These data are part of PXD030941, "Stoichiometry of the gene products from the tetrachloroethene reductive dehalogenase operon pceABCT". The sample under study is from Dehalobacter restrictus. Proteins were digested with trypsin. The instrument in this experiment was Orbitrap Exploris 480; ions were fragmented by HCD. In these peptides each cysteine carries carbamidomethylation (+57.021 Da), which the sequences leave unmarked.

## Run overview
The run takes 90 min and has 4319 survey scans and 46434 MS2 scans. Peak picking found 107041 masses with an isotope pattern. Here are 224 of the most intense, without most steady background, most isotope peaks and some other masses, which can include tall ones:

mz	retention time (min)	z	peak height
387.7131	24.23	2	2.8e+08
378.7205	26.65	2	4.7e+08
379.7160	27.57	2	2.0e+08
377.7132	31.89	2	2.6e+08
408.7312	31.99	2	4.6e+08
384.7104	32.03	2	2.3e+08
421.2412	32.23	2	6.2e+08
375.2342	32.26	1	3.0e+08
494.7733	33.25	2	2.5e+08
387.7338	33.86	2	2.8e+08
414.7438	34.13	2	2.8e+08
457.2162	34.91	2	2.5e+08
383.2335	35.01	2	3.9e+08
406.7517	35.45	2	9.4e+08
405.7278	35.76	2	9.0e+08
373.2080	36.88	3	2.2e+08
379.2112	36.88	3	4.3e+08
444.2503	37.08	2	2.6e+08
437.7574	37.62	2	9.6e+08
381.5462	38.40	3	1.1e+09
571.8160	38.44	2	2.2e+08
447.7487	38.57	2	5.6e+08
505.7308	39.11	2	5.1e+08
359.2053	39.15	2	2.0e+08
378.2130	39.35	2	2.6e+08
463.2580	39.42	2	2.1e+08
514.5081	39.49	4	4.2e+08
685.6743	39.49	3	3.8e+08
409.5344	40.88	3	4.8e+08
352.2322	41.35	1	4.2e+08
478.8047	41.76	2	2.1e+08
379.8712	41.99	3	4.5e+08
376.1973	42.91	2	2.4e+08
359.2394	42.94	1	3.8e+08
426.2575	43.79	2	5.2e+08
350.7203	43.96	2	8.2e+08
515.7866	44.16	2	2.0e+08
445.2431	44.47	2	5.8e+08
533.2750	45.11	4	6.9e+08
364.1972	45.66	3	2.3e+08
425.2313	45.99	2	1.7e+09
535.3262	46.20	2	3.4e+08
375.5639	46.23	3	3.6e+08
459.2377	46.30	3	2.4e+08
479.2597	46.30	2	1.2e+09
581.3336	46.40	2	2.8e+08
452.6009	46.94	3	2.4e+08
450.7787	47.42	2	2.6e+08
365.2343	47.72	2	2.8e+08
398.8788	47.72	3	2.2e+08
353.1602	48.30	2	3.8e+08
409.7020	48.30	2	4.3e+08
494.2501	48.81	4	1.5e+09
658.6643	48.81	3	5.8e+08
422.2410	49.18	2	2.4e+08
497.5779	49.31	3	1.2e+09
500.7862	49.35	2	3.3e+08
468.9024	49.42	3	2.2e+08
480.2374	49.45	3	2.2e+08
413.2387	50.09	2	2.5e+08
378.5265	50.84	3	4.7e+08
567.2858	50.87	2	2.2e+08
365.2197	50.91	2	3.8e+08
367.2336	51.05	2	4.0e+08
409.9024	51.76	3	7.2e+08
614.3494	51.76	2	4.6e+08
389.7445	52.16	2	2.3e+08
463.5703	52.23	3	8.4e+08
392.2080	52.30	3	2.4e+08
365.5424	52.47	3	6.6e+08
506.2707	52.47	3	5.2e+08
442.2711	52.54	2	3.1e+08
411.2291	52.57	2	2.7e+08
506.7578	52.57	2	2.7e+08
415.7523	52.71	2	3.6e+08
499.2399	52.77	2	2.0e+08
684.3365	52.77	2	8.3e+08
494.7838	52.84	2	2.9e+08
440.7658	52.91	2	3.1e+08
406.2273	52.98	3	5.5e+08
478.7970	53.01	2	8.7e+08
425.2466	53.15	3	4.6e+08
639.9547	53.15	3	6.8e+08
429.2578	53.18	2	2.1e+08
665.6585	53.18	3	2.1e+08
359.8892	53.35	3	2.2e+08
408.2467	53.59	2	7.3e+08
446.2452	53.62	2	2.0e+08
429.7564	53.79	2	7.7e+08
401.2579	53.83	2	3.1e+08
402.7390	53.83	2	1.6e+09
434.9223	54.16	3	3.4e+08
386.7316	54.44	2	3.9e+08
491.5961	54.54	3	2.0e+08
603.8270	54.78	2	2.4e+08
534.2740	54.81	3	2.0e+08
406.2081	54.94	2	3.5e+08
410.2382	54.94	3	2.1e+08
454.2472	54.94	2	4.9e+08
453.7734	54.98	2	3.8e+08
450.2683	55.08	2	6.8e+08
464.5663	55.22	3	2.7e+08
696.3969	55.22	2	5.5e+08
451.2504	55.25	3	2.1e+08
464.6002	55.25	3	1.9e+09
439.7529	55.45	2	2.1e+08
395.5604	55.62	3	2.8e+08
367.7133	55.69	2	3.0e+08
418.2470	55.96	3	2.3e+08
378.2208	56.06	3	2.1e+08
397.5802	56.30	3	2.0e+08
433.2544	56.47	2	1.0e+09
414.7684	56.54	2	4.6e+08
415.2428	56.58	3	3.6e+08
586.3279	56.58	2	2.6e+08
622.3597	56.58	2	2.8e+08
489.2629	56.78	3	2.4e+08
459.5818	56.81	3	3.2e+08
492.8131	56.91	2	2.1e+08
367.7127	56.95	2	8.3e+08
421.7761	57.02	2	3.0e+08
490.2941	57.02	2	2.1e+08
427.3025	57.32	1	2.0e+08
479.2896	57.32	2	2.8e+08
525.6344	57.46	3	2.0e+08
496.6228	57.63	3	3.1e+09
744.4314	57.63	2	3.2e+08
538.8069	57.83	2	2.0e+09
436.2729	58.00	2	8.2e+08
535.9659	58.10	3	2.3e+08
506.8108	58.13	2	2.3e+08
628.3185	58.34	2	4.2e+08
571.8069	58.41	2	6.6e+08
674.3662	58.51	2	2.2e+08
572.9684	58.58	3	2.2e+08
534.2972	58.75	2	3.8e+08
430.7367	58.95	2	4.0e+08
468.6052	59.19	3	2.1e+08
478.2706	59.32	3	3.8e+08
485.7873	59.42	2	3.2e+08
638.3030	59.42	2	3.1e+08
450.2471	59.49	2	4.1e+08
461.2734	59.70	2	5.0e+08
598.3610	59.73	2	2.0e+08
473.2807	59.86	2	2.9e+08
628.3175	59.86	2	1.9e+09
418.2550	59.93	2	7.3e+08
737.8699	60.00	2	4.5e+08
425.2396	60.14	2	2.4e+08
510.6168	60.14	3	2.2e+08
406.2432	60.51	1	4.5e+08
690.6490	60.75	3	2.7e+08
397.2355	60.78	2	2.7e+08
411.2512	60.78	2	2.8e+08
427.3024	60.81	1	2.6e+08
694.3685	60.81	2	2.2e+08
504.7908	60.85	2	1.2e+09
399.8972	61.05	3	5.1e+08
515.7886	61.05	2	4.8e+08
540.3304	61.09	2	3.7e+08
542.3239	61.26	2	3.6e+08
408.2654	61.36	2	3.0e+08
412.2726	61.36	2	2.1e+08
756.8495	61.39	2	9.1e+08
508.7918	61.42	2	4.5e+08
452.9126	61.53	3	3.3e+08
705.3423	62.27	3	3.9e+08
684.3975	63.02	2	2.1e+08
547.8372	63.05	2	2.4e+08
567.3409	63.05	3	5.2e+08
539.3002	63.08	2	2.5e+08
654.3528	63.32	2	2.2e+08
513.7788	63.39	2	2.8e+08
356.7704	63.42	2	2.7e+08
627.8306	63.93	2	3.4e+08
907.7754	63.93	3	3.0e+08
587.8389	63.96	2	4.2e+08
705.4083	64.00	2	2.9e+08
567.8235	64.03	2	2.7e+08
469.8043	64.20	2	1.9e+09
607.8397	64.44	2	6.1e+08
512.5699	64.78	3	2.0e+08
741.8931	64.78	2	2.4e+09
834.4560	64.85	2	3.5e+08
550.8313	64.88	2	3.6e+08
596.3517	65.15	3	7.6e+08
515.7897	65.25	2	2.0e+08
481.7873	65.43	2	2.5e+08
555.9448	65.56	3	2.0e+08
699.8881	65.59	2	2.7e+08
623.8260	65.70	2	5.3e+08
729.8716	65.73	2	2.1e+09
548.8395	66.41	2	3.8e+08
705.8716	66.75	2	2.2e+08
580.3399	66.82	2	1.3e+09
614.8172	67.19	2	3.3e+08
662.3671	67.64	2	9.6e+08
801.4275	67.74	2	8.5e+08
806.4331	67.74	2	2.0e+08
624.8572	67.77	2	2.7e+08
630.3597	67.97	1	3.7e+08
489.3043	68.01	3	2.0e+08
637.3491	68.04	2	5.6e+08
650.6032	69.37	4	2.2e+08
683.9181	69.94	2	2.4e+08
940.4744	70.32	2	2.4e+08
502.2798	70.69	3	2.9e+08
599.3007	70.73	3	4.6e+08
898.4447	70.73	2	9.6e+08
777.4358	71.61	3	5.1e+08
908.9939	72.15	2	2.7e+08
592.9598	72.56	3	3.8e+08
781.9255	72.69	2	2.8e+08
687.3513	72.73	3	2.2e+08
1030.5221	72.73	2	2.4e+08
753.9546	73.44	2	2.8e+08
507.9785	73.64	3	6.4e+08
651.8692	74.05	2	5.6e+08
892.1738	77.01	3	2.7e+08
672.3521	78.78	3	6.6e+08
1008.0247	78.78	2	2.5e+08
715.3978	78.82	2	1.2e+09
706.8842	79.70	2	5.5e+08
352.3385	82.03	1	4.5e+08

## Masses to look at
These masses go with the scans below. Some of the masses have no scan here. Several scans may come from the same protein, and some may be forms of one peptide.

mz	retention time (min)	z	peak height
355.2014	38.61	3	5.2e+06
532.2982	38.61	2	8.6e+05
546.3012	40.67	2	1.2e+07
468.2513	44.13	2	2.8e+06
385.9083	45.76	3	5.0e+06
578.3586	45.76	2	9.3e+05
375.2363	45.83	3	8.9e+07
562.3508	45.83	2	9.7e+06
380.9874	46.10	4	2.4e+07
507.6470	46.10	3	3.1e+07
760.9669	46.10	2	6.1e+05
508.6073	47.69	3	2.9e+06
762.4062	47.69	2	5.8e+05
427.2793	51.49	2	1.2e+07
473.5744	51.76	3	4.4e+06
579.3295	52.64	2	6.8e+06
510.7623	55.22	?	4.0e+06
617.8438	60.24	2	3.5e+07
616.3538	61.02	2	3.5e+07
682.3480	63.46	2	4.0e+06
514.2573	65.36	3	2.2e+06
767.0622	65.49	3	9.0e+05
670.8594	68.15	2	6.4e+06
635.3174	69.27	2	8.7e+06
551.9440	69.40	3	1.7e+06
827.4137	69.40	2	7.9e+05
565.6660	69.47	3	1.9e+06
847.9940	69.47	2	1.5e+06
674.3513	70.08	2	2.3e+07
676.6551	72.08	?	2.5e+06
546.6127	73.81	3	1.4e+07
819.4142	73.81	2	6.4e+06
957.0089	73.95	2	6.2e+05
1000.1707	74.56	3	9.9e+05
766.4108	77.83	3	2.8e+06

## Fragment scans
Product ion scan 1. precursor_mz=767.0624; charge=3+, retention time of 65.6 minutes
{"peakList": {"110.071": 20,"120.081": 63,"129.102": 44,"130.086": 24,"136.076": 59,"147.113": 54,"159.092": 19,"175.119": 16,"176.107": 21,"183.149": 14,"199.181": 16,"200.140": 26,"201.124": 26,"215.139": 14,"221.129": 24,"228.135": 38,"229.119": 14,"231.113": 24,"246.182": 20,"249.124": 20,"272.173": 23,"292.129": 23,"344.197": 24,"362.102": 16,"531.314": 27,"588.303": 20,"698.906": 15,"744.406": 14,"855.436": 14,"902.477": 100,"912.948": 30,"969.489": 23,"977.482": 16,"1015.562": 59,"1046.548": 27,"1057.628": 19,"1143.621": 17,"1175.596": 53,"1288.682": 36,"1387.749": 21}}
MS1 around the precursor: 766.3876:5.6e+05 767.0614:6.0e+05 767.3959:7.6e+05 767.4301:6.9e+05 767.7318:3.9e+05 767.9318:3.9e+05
Peak labels: F immonium 120.081; y1-H2O 129.102; y1-NH3 130.086; y1 147.113; a2 221.129; internal-GGI 228.135; b2-H2O 231.113; b2 249.124; b3-H2O 344.197; y5 531.314; y16 2+ 855.436; y17 2+ 912.948; y18 2+ 969.489; y9 977.482
Best candidate: FTLIDTGGIEFKDETTPLSSK (confidence 90%)

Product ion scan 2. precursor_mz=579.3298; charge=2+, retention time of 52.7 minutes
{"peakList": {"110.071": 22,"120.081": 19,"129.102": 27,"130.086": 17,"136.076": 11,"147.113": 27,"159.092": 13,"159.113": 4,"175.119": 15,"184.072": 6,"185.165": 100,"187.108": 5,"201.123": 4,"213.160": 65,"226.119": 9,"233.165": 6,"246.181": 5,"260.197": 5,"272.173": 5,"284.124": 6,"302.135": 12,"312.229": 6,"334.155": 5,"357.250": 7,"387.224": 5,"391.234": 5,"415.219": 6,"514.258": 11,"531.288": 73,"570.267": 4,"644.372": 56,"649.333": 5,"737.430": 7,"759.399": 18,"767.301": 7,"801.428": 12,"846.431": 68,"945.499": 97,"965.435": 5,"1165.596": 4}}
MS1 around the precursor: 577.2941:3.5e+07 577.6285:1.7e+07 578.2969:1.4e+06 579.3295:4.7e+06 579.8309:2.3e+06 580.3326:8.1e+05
Peak labels: internal-VS-CO 159.113; y1 175.119; a2 185.165; internal-VS 187.108; b2 213.160; internal-VSD-H2O 284.124; internal-VSD 302.135; b3 312.229; internal-IVSD 415.219; y5-NH3 514.258; y5 531.288; y6 644.372; y7 759.399; y8 846.431; y9 945.499
Best candidate: VIVSDIPGTTR (confidence 99%)

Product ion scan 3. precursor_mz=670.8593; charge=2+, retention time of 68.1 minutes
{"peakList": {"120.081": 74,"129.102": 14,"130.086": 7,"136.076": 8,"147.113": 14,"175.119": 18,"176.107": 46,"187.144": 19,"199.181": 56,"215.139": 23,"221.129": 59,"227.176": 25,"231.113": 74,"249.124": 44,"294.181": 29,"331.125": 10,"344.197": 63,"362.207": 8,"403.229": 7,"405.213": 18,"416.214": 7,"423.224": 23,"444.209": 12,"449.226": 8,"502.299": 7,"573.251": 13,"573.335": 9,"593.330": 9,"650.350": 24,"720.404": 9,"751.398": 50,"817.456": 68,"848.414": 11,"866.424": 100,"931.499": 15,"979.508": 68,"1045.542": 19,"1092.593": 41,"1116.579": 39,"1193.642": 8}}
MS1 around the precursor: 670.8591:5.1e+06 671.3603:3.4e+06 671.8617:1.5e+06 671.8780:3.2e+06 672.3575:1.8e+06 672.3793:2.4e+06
Peak labels: F immonium 120.081; y1-H2O 129.102; y1-NH3 130.086; y1 147.113; internal-TL-CO 187.144; internal-LI-CO 199.181; internal-TL 215.139; a2 221.129; internal-LI 227.176; b2-H2O 231.113; b2 249.124; y2 294.181; internal-DTGG 331.125; b3-H2O 344.197; b3 362.207; y3-H2O 405.213; y3 423.224; y5 593.330; y6 650.350; y7 751.398; y8-H2O 848.414; y8 866.424; y9 979.508; y10 1092.593; y11 1193.642
Best candidate: FTLIDTGGIEFK (confidence 99%)

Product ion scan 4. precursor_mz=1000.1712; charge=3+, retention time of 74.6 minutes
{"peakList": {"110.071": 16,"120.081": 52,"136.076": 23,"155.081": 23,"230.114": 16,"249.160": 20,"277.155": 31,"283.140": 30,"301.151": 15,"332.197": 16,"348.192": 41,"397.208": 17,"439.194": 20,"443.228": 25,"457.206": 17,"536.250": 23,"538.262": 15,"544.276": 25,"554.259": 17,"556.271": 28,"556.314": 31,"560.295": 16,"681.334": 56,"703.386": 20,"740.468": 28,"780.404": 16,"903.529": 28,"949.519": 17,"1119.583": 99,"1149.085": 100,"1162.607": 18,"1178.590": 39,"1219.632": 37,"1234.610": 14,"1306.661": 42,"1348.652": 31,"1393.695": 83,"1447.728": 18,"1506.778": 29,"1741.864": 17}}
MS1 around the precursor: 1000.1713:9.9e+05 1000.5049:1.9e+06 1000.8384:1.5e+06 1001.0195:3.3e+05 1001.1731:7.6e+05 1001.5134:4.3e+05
Peak labels: H immonium 110.071; F immonium 120.081; Y immonium 136.076; b2-H2O 155.081; internal-TQ 230.114; b3-H2O 283.140; b3 301.151; y3 397.208; internal-PPTF 443.228; b5-H2O 457.206; y4 544.276; b6-H2O 556.271; internal-PPTFI 556.314; y9 2+ 560.295; y5 681.334; internal-PPTFIF 703.386; y6 780.404; y9 1119.583; y19 2+ 1149.085; y10 1234.610; y11 1348.652; y12 1447.728; y14 1741.864
Best candidate: ATQSSVQPPTFIFFVNDPELVHFSYK (confidence 90%)

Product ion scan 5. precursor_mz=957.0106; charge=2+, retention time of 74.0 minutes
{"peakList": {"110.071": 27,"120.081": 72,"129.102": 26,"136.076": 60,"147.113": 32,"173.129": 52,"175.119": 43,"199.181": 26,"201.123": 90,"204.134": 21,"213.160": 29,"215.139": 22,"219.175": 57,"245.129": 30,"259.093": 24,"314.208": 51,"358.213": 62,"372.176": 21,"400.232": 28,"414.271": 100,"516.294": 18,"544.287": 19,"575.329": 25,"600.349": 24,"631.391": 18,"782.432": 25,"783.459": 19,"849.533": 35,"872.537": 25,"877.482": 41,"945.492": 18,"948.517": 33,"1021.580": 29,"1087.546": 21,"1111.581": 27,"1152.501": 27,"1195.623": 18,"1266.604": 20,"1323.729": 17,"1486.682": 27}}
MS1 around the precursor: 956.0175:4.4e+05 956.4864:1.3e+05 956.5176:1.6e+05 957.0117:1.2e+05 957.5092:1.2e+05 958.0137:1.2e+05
Peak labels: F immonium 120.081; y1-H2O 129.102; Y immonium 136.076; y1 147.113; y2-NH3 201.123; b2 259.093; b3 372.176; y8 877.482; y9 948.517; y10 1111.581; y12 1323.729
Best candidate: EELAFVLYAPTQFVSAK (confidence 80%)

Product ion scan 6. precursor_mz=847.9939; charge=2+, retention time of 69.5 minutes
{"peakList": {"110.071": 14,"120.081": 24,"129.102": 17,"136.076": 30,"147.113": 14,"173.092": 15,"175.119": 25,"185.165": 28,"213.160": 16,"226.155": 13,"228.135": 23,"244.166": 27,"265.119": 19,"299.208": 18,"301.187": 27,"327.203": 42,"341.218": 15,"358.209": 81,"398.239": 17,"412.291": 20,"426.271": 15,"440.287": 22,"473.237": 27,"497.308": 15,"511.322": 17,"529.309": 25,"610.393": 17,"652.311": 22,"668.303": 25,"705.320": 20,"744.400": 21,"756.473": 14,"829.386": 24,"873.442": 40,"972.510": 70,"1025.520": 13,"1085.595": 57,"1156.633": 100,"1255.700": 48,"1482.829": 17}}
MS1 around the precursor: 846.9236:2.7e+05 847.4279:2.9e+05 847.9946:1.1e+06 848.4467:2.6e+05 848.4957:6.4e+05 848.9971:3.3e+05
Peak labels: y1 175.119; a2 185.165; b2 213.160; internal-GGL 228.135; a4 299.208; b4 327.203; internal-GLVA 341.218; y3-NH3 358.209; a5 412.291; b5 440.287; y5 529.309; b7 610.393; y7 744.400; y8 873.442; y9 972.510; y10 1085.595; y11 1156.633; y12 1255.700; y15 1482.829
Best candidate: IVGGLVAIVENTPGVTR (confidence 99%)

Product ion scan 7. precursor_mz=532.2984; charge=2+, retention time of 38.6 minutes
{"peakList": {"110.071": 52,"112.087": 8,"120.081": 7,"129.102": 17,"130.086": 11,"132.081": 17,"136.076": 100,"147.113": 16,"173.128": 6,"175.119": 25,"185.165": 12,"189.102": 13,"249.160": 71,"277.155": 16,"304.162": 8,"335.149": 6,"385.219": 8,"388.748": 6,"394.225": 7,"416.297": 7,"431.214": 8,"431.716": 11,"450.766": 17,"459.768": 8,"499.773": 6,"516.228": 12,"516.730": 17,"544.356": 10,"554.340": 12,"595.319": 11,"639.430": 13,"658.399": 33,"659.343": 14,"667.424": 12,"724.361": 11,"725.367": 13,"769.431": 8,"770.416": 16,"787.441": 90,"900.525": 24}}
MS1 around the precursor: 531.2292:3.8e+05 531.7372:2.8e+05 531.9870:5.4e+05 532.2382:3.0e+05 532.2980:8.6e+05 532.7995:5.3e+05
Peak labels: R-NH3 immonium 112.087; y1-H2O 129.102; y1-NH3 130.086; Y immonium 136.076; y1 147.113; a2 249.160; b2 277.155; y6-H2O 2+ 385.219; y6 2+ 394.225; y3 416.297; y7 2+ 450.766; y4 544.356; y5 658.399; y6-H2O 769.431; y6-NH3 770.416; y6 787.441; y7 900.525
Best candidate: YLENQLRK (confidence 99%)

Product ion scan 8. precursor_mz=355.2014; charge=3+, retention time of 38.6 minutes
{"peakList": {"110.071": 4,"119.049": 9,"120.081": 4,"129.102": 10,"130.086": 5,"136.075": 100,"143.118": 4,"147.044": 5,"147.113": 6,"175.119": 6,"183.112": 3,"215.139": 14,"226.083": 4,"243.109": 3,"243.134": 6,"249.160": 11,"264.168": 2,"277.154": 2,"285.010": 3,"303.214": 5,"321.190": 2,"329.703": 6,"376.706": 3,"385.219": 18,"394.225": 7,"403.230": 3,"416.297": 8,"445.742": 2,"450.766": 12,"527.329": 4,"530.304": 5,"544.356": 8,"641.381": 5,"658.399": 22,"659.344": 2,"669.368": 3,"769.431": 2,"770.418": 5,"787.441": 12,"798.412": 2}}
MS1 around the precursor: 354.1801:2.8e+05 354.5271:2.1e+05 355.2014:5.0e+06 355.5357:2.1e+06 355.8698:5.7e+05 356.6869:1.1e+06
The same neutral mass as scan 7, at another charge and at about the same time. The peaks in common include scan 7's b2, y1, y3, y4, y5, y6, y6 2+ and y7 2+.
Peak labels: y1-H2O 129.102; y1-NH3 130.086; Y immonium 136.075; y1 147.113; internal-LE-CO 215.139; internal-NQ 243.109; internal-LE 243.134; a2 249.160; y4-NH3 2+ 264.168; b2 277.154; y2 303.214; y5-NH3 2+ 321.190; y5 2+ 329.703; y6-H2O 2+ 385.219; y6 2+ 394.225; y3 416.297; y7 2+ 450.766; y4-NH3 527.329; y4 544.356; y5 658.399; y6-H2O 769.431; y6-NH3 770.418; y6 787.441
Best candidate: YLENQLRK (confidence 99%)

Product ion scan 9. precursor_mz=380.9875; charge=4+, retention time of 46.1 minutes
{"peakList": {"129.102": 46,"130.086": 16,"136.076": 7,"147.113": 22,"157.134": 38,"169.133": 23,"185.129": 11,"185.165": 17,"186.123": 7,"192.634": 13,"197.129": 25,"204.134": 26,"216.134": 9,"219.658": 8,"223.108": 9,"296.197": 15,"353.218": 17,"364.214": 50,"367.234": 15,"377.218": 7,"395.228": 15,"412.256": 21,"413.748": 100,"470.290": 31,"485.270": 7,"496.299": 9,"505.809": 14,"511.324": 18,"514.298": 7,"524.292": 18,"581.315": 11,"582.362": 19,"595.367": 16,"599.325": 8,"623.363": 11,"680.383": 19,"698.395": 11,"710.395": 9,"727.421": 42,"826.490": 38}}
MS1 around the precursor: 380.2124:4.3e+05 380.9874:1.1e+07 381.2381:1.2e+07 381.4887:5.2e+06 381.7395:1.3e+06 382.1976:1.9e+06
Peak labels: y1-H2O 129.102; y1-NH3 130.086; y1 147.113; internal-AI-CO 157.134; internal-PV-CO 169.133; internal-AI 185.129; y2-H2O 186.123; internal-PV 197.129; y2 204.134; b2 216.134; internal-PVV 296.197; y7 2+ 364.214; internal-PVVA 367.234; b4-NH3 395.228; b4 412.256; y8 2+ 413.748; y9 2+ 470.290; y10 2+ 505.809; b5 511.324; y5 514.298; b6 582.362; y7-NH3 710.395; y7 727.421; y8 826.490
Best candidate: SKPVVAIVGRPNVGK (confidence 99%)

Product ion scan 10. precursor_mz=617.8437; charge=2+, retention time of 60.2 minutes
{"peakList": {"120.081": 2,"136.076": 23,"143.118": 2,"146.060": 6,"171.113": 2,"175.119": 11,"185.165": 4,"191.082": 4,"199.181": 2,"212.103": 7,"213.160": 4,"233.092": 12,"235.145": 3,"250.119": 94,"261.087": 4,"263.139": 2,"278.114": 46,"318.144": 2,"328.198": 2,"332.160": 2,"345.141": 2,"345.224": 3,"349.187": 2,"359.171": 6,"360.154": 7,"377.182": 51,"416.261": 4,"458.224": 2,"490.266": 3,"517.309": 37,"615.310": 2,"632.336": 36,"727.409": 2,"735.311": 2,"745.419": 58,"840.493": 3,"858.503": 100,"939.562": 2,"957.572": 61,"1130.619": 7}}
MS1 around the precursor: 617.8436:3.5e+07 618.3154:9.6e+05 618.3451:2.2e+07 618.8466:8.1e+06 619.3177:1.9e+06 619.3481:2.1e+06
Peak labels: Y immonium 136.076; internal-GI-CO 143.118; internal-GI 171.113; y1 175.119; internal-VL-CO 185.165; internal-VL 213.160; internal-YV-CO 235.145; a2 250.119; b2-NH3 261.087; internal-YV 263.139; b2 278.114; y3-NH3 328.198; internal-DTAG 345.141; y3 345.224; a3 349.187; b3-H2O 359.171; b3-NH3 360.154; b3 377.182; y4 416.261; b4 490.266; y5 517.309; y6-NH3 615.310; y6 632.336; y7-H2O 727.409; y7 745.419; y8-H2O 840.493; y8 858.503; y9-H2O 939.562; y9 957.572
Best candidate: NYVLIDTAGIR (confidence 99%)

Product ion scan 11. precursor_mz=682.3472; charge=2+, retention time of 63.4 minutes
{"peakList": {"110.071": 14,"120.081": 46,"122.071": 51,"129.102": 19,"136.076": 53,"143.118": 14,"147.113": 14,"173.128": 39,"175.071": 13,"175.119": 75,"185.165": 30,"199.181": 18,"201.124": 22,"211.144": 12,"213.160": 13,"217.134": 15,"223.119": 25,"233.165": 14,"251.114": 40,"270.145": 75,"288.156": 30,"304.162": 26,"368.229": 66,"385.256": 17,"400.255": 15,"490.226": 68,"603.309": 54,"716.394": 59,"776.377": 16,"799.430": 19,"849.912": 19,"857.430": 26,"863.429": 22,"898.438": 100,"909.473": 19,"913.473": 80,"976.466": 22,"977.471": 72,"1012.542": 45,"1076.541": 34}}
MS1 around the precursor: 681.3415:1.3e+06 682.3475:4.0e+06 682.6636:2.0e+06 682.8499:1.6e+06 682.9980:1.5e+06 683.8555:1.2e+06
Peak labels: internal-SI-CO 173.128; b2 175.071; y1 175.119; internal-IV-CO 185.165; internal-SI 201.124; internal-IV 213.160; b3-H2O 270.145; b3 288.156; y2 304.162; y4 490.226; y5 603.309; y6 716.394; y7-CH4SO 799.430; y7 863.429; b9-H2O 913.473; y8 977.471; y9-CH4SO 1012.542; y9 1076.541
Best candidate: SSIVNM[Oxidation]LLGEER (confidence 99%)

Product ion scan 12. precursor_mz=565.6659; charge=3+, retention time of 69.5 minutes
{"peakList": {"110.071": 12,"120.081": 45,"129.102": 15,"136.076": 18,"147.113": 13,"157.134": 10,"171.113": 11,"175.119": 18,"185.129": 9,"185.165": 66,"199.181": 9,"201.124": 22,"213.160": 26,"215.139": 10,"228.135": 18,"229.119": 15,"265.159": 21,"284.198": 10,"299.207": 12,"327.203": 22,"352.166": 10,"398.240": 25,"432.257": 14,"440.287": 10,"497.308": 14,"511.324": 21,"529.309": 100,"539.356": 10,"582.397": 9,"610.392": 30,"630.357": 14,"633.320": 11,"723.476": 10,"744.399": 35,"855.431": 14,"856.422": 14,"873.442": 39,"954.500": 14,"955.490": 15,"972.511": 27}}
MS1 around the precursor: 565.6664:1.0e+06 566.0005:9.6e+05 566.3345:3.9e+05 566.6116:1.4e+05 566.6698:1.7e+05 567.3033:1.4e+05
Same neutral mass as scan 6, in a different charge state and at about the same time. Recurring here: that scan's b4, b5, b7, y1, y5, y7, y8 and y9.
Peak labels: internal-AI-CO 157.134; internal-GL 171.113; y1 175.119; internal-AI 185.129; a2 185.165; internal-VT 201.124; b2 213.160; internal-GGL 228.135; internal-VE 229.119; y5 2+ 265.159; internal-LVA 284.198; a4 299.207; b4 327.203; y4 432.257; b5 440.287; y5 529.309; b6 539.356; a7 582.397; b7 610.392; y6 630.357; b8 723.476; y7 744.399; y8-H2O 855.431; y8-NH3 856.422; y8 873.442; y9-H2O 954.500; y9-NH3 955.490; y9 972.511
Best candidate: IVGGLVAIVENTPGVTR (confidence 99%)

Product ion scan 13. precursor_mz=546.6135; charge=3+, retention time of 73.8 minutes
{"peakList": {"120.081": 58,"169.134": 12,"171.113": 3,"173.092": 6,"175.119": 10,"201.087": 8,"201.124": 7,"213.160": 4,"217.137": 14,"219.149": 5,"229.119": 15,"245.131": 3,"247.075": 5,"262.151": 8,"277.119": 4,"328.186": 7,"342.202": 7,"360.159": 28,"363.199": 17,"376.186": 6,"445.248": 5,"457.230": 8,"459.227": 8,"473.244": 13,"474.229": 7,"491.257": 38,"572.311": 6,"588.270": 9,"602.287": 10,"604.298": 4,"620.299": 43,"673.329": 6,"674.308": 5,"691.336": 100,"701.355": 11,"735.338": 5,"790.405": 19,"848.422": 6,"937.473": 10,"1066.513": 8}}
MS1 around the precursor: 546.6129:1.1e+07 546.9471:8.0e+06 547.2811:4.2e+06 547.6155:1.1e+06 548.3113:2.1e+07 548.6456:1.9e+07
Peak labels: F immonium 120.081; internal-VA 171.113; internal-AE-CO 173.092; y1 175.119; internal-AE 201.087; internal-DL-CO 201.124; internal-LV 213.160; a2 217.137; internal-DL 229.119; b2 245.131; internal-MD 247.075; y2 262.151; internal-EF 277.119; internal-DLV 328.186; internal-LVE 342.202; b3 360.159; y3 363.199; internal-VEF 376.186; a4 445.248; internal-DLVE 457.230; internal-MDLV 459.227; b4 473.244; y4-NH3 474.229; y4 491.257; b5 572.311; y5-H2O 602.287; y5 620.299; y6-H2O 673.329; y6-NH3 674.308; y6 691.336; b6 701.355; y7 790.405; b7 848.422; y8 937.473; y9 1066.513
Best candidate: IMDLVEFVAEQTSR (confidence 99%)

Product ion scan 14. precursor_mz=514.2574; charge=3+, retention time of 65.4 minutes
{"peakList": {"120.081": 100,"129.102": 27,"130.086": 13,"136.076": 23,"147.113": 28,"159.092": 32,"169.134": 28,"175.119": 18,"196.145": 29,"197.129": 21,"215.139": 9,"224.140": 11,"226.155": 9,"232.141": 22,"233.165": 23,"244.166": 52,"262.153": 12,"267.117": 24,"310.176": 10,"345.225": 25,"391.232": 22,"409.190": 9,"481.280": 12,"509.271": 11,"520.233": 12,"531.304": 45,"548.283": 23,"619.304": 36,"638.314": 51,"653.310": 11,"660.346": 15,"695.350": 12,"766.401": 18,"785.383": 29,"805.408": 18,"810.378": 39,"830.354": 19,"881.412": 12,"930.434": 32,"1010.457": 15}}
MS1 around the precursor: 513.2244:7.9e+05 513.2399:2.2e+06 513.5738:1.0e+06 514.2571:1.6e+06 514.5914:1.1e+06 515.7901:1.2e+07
Peak labels: F immonium 120.081; Y immonium 136.076; W immonium 159.092; y1 175.119; y2 232.141; y3 345.225; y4 531.304; b4 548.283; y5 660.346; b5 695.350; b6 810.378; b7 881.412; b8 1010.457
Best candidate: DRLYFDAEWLGR (confidence 99%)

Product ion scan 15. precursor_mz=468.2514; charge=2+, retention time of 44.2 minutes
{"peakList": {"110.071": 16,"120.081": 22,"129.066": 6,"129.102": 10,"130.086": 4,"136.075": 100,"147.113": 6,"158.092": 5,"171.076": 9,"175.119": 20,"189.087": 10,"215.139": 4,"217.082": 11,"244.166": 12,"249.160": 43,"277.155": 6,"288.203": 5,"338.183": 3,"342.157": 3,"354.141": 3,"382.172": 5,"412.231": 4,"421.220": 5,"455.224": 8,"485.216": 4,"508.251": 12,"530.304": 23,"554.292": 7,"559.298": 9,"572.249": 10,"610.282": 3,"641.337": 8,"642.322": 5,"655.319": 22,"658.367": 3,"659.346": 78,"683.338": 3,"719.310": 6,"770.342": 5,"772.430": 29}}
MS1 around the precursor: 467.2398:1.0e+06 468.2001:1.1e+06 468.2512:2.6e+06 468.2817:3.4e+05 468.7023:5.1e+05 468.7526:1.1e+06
Compared with scan 7, the neutral mass is about 128.09 Da lighter. The peaks in common include scan 7's b2. Moved by the same mass: scan 7's y3 to 288.203 (y2 here), y5 to 530.304 (y4 here), y6 to 659.346 (y5 here), y7 to 772.430 (y6 here).
Peak labels: Y immonium 136.075; y1-NH3 158.092; y1 175.119; a2 249.160; b2 277.155; y2 288.203; y4 530.304; y5-H2O 641.337; y5-NH3 642.322; y5 659.346; y6 772.430
Best candidate: YLENQLR (confidence 60%); else YLENQIR (confidence 35%)
The sequence fits with Ile and with Leu.

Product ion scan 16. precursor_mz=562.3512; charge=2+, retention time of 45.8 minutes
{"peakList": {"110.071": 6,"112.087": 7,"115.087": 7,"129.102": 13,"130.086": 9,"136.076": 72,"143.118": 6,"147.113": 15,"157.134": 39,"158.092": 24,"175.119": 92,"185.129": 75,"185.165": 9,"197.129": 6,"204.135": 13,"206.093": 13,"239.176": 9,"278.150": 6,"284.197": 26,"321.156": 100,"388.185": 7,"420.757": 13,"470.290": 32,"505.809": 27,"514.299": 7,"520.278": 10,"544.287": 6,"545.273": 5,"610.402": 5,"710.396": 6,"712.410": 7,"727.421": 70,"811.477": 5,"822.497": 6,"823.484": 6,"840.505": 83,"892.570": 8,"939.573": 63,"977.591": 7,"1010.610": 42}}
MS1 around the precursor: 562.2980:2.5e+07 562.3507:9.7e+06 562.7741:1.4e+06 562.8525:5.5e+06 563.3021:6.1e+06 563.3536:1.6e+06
Peak labels: R-NH3 immonium 112.087; y1-H2O 129.102; y1-NH3 130.086; y1 147.113; a2 157.134; b2 185.129; y2 204.135; b3 284.197; y8 2+ 420.757; y9 2+ 470.290; y10 2+ 505.809; y5 514.299; b6 610.402; y7-NH3 710.396; y7 727.421; y8-NH3 823.484; y8 840.505; y9 939.573; b10 977.591; y10 1010.610
Best candidate: IAVIGRPNVGK (confidence 99%)

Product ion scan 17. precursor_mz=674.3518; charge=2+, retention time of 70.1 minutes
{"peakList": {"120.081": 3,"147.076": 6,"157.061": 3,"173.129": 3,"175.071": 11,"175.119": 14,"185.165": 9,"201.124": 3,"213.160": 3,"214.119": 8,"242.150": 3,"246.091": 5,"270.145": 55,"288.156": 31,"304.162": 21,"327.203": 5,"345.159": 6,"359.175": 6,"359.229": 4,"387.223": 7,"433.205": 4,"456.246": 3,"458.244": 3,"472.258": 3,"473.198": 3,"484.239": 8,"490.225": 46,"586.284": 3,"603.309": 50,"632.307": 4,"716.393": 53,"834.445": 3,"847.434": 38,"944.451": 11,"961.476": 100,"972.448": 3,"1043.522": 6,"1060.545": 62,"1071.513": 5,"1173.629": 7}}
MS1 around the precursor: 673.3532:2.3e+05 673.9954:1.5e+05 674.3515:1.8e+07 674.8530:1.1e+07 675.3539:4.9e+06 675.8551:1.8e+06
Compared with scan 11, the neutral mass is about 15.99 Da lighter. The peaks in common include that scan's b2, b3, y1, y2, y4, y5 and y6. Shifted by that mass: that scan's y7 to 847.434, y8 to 961.476, y9 to 1060.545.
Peak labels: a2 147.076; b2-H2O 157.061; internal-SI-CO 173.129; b2 175.071; y1 175.119; internal-IV-CO 185.165; internal-SI 201.124; internal-IV 213.160; internal-VN 214.119; internal-NM 246.091; b3-H2O 270.145; b3 288.156; y2 304.162; internal-IVN 327.203; internal-VNM 345.159; internal-NML 359.175; a4 359.229; b4 387.223; y3 433.205; internal-IVNM 458.244; internal-NMLL 472.258; y4-NH3 473.198; b5-NH3 484.239; y4 490.225; y5-NH3 586.284; y5 603.309; b6 632.307; y6 716.393; y7 847.434; y8-NH3 944.451; y8 961.476; y9-NH3 1043.522; y9 1060.545; y10 1173.629
Best candidate: SSIVNMLLGEER (confidence 99%)

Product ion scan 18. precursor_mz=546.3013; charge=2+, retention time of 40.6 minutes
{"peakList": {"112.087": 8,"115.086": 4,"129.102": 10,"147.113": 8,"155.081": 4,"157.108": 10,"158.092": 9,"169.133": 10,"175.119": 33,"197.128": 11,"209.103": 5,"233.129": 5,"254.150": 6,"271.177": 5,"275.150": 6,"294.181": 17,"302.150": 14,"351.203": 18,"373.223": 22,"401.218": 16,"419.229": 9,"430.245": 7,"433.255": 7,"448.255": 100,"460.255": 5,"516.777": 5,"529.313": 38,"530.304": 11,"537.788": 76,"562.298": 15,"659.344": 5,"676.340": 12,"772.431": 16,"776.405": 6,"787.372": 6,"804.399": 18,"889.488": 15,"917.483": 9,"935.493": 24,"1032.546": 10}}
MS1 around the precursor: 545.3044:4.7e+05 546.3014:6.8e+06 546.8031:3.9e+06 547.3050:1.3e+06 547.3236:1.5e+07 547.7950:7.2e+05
Peak labels: R-NH3 immonium 112.087; y1-H2O 157.108; y1-NH3 158.092; y1 175.119; y2-NH3 271.177; b3 433.255; y4 530.304; precursor-NH3 2+ 537.788; b4 562.298; y5 659.344; b5 676.340; y6 772.431; a6 776.405; b6-NH3 787.372; b6 804.399; a7 889.488; b7 917.483; y7 935.493
Best candidate: RYLENQLR (confidence 60%); else RYLENQIR (confidence 35%)
The sequence fits with Ile and with Leu.

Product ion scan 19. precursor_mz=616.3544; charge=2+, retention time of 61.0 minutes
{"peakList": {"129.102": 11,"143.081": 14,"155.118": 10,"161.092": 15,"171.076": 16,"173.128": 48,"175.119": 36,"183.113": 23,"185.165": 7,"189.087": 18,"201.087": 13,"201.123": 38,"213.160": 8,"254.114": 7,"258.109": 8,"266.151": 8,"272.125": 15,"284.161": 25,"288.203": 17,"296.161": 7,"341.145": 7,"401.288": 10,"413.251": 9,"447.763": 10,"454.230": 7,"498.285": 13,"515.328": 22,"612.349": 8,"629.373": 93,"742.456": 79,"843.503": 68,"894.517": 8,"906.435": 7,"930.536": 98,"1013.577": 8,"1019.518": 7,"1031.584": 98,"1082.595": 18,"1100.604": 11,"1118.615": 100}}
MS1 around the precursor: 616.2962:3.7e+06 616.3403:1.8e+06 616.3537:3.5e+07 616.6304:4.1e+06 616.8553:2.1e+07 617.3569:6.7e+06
Peak labels: internal-ST-CO 161.092; internal-ST-H2O 171.076; a2 173.128; y1 175.119; b2-H2O 183.113; internal-ST 189.087; b2 201.123; b3-H2O 284.161; y2 288.203; y3 401.288; y7-H2O 2+ 413.251; y4 515.328; y5-NH3 612.349; y5 629.373; y6 742.456; y7 843.503; y8 930.536; y9-H2O 1013.577; y9 1031.584; y10-H2O 1100.604; y10 1118.615
Best candidate: ISTSTLNNLLR (confidence 99%)

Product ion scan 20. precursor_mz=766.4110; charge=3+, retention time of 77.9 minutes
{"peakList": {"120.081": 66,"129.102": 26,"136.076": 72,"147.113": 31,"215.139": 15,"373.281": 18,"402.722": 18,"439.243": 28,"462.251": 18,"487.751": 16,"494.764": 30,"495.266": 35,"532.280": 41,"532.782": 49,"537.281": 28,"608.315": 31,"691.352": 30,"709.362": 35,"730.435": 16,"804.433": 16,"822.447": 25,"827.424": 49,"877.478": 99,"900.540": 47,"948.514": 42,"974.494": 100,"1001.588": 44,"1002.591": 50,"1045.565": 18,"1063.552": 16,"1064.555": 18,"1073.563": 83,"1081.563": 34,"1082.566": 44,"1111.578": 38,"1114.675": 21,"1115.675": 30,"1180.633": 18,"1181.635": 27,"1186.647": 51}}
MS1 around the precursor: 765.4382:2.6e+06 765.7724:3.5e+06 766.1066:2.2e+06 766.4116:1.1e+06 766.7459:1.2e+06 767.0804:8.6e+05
Peak labels: F immonium 120.081; y1-H2O 129.102; Y immonium 136.076; y1 147.113; y8 2+ 439.243; b8 2+ 487.751; b9 2+ 537.281; b7 827.424; y8 877.478; y9 948.514; b8 974.494; a9 1045.565; b9 1073.563; y10 1111.578; b10 1186.647
Best candidate: DIREELAFVLYAPTQFVSAK (confidence 90%)
Another precursor seems to contribute: HGQTLATLTTGVLTGIDEILIK/3 at m/z 765.44, with y3 373.281; b6 608.315; b7 709.362; y6 730.435; b8 822.447; y8 900.540; y9 1001.588; b11 1081.563; y10 1114.675; b12 1180.633

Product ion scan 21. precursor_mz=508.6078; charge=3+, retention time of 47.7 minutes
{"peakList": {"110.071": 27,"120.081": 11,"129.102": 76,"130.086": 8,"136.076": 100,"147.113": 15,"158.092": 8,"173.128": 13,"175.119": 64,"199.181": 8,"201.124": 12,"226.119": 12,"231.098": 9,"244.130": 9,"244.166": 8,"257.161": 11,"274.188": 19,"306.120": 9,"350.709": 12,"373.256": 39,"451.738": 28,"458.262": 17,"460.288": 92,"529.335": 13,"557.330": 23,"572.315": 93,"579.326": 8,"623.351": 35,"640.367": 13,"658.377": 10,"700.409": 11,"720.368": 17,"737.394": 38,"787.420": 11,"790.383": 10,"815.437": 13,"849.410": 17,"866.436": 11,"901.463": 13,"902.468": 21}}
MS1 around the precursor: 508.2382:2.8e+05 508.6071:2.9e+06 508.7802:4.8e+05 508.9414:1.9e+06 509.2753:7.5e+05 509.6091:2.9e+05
Peak labels: Y immonium 136.076; y1-NH3 158.092; internal-IS-CO 173.128; y1 175.119; internal-IS 201.124; internal-TE 231.098; y2-NH3 257.161; y2 274.188; y3 373.256; b4 458.262; y4 460.288; a5 529.335; b5 557.330; y5 623.351; b6-H2O 640.367; b6 658.377; y6-NH3 720.368; y6 737.394; b7 787.420; y7-NH3 849.410; y7 866.436; b8 901.463
Best candidate: KISEVTENYSVVR (confidence 99%)

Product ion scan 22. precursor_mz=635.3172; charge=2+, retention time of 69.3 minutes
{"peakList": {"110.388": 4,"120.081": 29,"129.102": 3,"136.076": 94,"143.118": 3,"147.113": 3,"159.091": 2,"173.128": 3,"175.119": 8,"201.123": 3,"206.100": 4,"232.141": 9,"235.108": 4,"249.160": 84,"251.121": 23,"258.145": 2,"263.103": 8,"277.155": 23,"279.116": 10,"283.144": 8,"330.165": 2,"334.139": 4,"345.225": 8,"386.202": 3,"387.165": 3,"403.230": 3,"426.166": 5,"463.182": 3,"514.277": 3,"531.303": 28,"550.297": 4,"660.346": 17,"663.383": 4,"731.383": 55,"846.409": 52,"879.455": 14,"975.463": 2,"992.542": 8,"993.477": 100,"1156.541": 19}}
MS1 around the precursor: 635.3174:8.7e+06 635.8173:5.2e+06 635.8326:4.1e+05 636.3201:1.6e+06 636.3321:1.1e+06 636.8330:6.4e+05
Compared with scan 14, the neutral mass is about 271.13 Da lighter. Recurring here: that scan's y1, y2, y3, y4 and y5. Moved by the same mass: scan 14's b4 to 277.155 (b2 here).
Peak labels: F immonium 120.081; Y immonium 136.076; W immonium 159.091; y1 175.119; y2 232.141; internal-FD-CO 235.108; a2 249.160; internal-FD 263.103; b2 277.155; internal-FDA 334.139; y3 345.225; internal-AEW 387.165; internal-YFD 426.166; internal-FDAE 463.182; y4-NH3 514.277; y4 531.303; y5 660.346; y6 731.383; y7 846.409; y8-H2O 975.463; y8 993.477; y9 1156.541
Best candidate: LYFDAEWLGR (confidence 99%)
Another precursor seems to contribute: MFISELFQQK/2 at m/z 635.83, with y1 147.113; b2 279.116; y3 403.230; y4 550.297; y5 663.383; y7 879.455; y8 992.542

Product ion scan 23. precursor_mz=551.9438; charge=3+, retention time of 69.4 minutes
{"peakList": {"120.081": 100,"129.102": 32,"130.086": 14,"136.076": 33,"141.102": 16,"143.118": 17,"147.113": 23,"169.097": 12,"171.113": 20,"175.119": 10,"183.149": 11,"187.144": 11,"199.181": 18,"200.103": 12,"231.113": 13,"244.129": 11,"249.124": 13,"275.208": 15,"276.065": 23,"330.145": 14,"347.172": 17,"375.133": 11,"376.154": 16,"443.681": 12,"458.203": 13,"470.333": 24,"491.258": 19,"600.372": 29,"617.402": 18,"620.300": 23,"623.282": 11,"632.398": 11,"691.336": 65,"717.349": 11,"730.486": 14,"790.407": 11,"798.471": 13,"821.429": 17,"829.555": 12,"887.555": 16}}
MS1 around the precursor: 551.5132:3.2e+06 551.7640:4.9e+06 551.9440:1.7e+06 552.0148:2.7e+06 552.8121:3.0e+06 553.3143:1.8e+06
Against scan 13, this peptide measures about 15.99 Da heavier. Shared peaks include scan 13's y1, y4, y5, y6 and y7. Shifted by that mass: that scan's b3 to 376.154, b6 to 717.349.
Peak labels: F immonium 120.081; y1 175.119; b3 376.154; y4 491.258; y5 620.300; y6 691.336; b6 717.349; y7 790.407
Best candidate: IM[Oxidation]DLVEFVAEQTSR (confidence 99%)
Another precursor seems to contribute: CDVIFPLIK/2 at m/z 552.81, with y1 147.113; b2 276.065; b3 375.133; y4 470.333; y5 617.402; y6 730.486; y7 829.555

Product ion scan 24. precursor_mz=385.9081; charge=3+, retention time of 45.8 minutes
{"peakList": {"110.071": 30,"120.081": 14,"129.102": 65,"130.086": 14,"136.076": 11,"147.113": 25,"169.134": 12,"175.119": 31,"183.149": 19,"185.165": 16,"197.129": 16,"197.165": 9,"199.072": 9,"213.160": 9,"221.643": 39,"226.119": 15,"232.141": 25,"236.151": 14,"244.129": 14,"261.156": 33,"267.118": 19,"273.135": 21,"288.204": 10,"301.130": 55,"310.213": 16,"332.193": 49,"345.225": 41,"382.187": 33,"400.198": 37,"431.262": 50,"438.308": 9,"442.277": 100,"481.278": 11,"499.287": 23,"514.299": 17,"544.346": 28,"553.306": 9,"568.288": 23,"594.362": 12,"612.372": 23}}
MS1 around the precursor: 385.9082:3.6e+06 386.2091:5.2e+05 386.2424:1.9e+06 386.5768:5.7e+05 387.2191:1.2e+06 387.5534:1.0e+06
Peak labels: y1-H2O 129.102; y1-NH3 130.086; y1 147.113; y2-NH3 244.129; y2 261.156; internal-PVL 310.213; y3 332.193; y4 431.262; internal-KPVL 438.308; b5-H2O 481.278; b5 499.287; y5 544.346; b6-H2O 594.362; b6 612.372
Best candidate: SSKPVLLVANK (confidence 99%)

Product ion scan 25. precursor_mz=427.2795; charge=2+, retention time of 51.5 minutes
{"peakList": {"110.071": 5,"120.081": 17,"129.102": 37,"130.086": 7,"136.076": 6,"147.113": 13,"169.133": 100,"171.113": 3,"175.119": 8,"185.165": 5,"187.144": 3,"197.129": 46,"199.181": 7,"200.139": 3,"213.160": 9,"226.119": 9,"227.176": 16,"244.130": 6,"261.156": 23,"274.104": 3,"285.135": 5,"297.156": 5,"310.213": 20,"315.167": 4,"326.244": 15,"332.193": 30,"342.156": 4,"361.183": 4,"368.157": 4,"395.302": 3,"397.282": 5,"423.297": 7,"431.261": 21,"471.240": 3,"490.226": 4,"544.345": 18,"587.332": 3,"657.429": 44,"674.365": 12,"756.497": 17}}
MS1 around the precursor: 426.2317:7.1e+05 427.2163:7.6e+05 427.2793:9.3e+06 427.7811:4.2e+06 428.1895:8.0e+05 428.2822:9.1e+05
Against scan 24, this peptide measures about 302.16 Da lighter. Recurring here: scan 24's y1, y2, y3, y4 and y5. Moved by the same mass: that scan's b5 to 197.129 (b2 here), b6 to 310.213 (b3 here).
Peak labels: y1-H2O 129.102; y1-NH3 130.086; y1 147.113; a2 169.133; internal-VA 171.113; internal-VL-CO 185.165; b2 197.129; internal-LL-CO 199.181; internal-VL 213.160; internal-LL 227.176; y2-NH3 244.130; y2 261.156; b3 310.213; y3-NH3 315.167; internal-VLL 326.244; y3 332.193; a4 395.302; internal-LLVA 397.282; b4 423.297; y4 431.261; y5 544.345; y6 657.429; y7 756.497
Best candidate: PVLLVANK (confidence 99%)

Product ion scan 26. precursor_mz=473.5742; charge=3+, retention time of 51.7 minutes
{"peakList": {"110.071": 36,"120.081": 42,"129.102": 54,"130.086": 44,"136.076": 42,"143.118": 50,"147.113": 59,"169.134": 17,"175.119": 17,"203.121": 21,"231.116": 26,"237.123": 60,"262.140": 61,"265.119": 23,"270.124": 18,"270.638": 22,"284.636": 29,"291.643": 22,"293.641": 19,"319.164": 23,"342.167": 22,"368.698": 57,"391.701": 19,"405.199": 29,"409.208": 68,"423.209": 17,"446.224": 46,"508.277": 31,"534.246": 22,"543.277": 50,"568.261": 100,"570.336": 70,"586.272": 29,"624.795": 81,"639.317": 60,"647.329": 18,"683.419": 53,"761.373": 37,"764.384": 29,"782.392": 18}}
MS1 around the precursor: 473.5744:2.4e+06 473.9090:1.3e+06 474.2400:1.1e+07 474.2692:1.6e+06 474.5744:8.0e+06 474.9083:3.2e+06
Peak labels: H immonium 110.071; y1-H2O 129.102; y1-NH3 130.086; y1 147.113; y2 262.140; y4 446.224; b4-H2O 534.246; y5 543.277; b5-H2O 647.329; b6-H2O 761.373
Best candidate: EWVHLNPPPSDK (confidence 90%)
Another precursor seems to contribute: EHRYPVMVFDK/3 at m/z 474.24, with y3 409.208; b3 423.209; y4 508.277; b4 586.272; y5 639.317; b6 782.392

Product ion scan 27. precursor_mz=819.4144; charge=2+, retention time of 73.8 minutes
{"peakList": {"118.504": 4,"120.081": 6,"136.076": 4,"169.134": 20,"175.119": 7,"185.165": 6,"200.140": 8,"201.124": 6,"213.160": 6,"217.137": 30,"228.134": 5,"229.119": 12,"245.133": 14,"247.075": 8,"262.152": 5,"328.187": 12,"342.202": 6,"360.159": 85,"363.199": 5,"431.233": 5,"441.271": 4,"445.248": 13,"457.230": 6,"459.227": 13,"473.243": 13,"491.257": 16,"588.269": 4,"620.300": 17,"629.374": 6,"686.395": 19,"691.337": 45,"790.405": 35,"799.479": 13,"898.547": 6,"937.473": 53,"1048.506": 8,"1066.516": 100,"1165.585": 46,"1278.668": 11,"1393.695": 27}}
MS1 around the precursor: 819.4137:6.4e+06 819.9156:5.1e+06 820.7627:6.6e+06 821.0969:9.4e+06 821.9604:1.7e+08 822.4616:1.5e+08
Same neutral mass as scan 13, in a different charge state and at about the same time. Shared peaks include that scan's y2, y3, y4, y5, y6, y7, y8 and y9.
Peak labels: F immonium 120.081; y1 175.119; internal-LV-CO 185.165; internal-DL-CO 201.124; internal-LV 213.160; a2 217.137; internal-DL 229.119; b2 245.133; internal-MD 247.075; y2 262.152; internal-DLV 328.187; internal-LVE 342.202; b3 360.159; y3 363.199; a4 445.248; internal-DLVE 457.230; internal-MDLV 459.227; b4 473.243; y4 491.257; y5 620.300; y6 691.337; y7 790.405; y8 937.473; y9-H2O 1048.506; y9 1066.516; y10 1165.585; y11 1278.668; y12 1393.695
Best candidate: IMDLVEFVAEQTSR (confidence 99%)

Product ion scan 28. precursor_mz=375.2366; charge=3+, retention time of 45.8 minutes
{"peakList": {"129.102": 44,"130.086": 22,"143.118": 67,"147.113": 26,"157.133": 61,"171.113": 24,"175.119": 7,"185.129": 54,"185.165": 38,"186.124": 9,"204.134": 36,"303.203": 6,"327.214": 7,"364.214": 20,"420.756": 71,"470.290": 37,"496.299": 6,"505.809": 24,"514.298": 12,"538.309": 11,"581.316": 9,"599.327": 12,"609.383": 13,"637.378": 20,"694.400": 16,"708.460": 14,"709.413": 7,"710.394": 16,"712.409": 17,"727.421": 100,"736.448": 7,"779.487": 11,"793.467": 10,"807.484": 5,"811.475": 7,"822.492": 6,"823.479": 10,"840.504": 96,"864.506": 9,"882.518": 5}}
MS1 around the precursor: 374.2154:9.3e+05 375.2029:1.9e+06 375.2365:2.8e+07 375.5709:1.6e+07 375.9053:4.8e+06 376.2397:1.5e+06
Same neutral mass as scan 16, at another charge and at about the same time. The peaks in common include that scan's y1, y2, y5, y7, y8, y8 2+, y9 2+ and y10 2+.
Peak labels: y1-H2O 129.102; y1-NH3 130.086; internal-AV-CO 143.118; y1 147.113; a2 157.133; internal-AV 171.113; b2 185.129; y2-H2O 186.124; y2 204.134; y3 303.203; internal-IGR 327.214; y7 2+ 364.214; y8 2+ 420.756; y9 2+ 470.290; y10 2+ 505.809; y5 514.298; y7-NH3 710.394; y7 727.421; y8-NH3 823.479; y8 840.504
Best candidate: IAVIGRPNVGK (confidence 99%)

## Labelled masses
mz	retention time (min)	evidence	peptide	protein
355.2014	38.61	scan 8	YLENQLRK	der
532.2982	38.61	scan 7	YLENQLRK	der
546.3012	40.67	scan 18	RYLENQLR (I or L uncertain)	der
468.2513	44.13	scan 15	YLENQLR (I or L uncertain)	der
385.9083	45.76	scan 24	SSKPVLLVANK	der
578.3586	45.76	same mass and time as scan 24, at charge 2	SSKPVLLVANK	der
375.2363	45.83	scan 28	IAVIGRPNVGK	der
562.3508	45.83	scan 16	IAVIGRPNVGK	der
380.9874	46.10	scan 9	SKPVVAIVGRPNVGK	der
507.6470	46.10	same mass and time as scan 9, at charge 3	SKPVVAIVGRPNVGK	der
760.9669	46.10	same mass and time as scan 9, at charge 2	SKPVVAIVGRPNVGK	der
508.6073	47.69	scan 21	KISEVTENYSVVR	der
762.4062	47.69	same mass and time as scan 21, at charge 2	KISEVTENYSVVR	der
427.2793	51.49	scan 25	PVLLVANK	der
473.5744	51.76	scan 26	EWVHLNPPPSDK	der
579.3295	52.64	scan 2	VIVSDIPGTTR	der
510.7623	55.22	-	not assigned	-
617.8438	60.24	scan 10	NYVLIDTAGIR	der
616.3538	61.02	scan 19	ISTSTLNNLLR	der
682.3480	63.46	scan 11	SSIVNM[Oxidation]LLGEER	der
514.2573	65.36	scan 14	DRLYFDAEWLGR	der
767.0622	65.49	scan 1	FTLIDTGGIEFKDETTPLSSK	der
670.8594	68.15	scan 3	FTLIDTGGIEFK	der
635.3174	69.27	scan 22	LYFDAEWLGR	der
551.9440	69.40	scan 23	IM[Oxidation]DLVEFVAEQTSR	der
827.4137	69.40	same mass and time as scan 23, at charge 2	IM[Oxidation]DLVEFVAEQTSR	der
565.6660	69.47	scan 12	IVGGLVAIVENTPGVTR	der
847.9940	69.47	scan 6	IVGGLVAIVENTPGVTR	der
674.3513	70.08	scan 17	SSIVNMLLGEER	der
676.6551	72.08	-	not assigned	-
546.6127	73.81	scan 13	IMDLVEFVAEQTSR	der
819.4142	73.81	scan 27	IMDLVEFVAEQTSR	der
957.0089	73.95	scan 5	EELAFVLYAPTQFVSAK (uncertain)	der, if the peptide is right
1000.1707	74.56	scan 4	ATQSSVQPPTFIFFVNDPELVHFSYK	der
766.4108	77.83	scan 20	DIREELAFVLYAPTQFVSAK	der

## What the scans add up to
- Scans 1, 2, 3, 4, 6, 7, 8, 9, 10, 11, 12, 13, 14, 15, 16, 17, 18, 19, 20, 21, 22, 23, 24, 25, 26, 27 and 28: 21 peptides of GTPase Der (der, A0A857DK78). These scans cover residues 2-16, 23-51, 53-73, 112-122, 181-214, 227-237, 241-253, 315-334, 342-355, 357-379 and 388-422 of its 443 residues. Scan 5 may belong here too.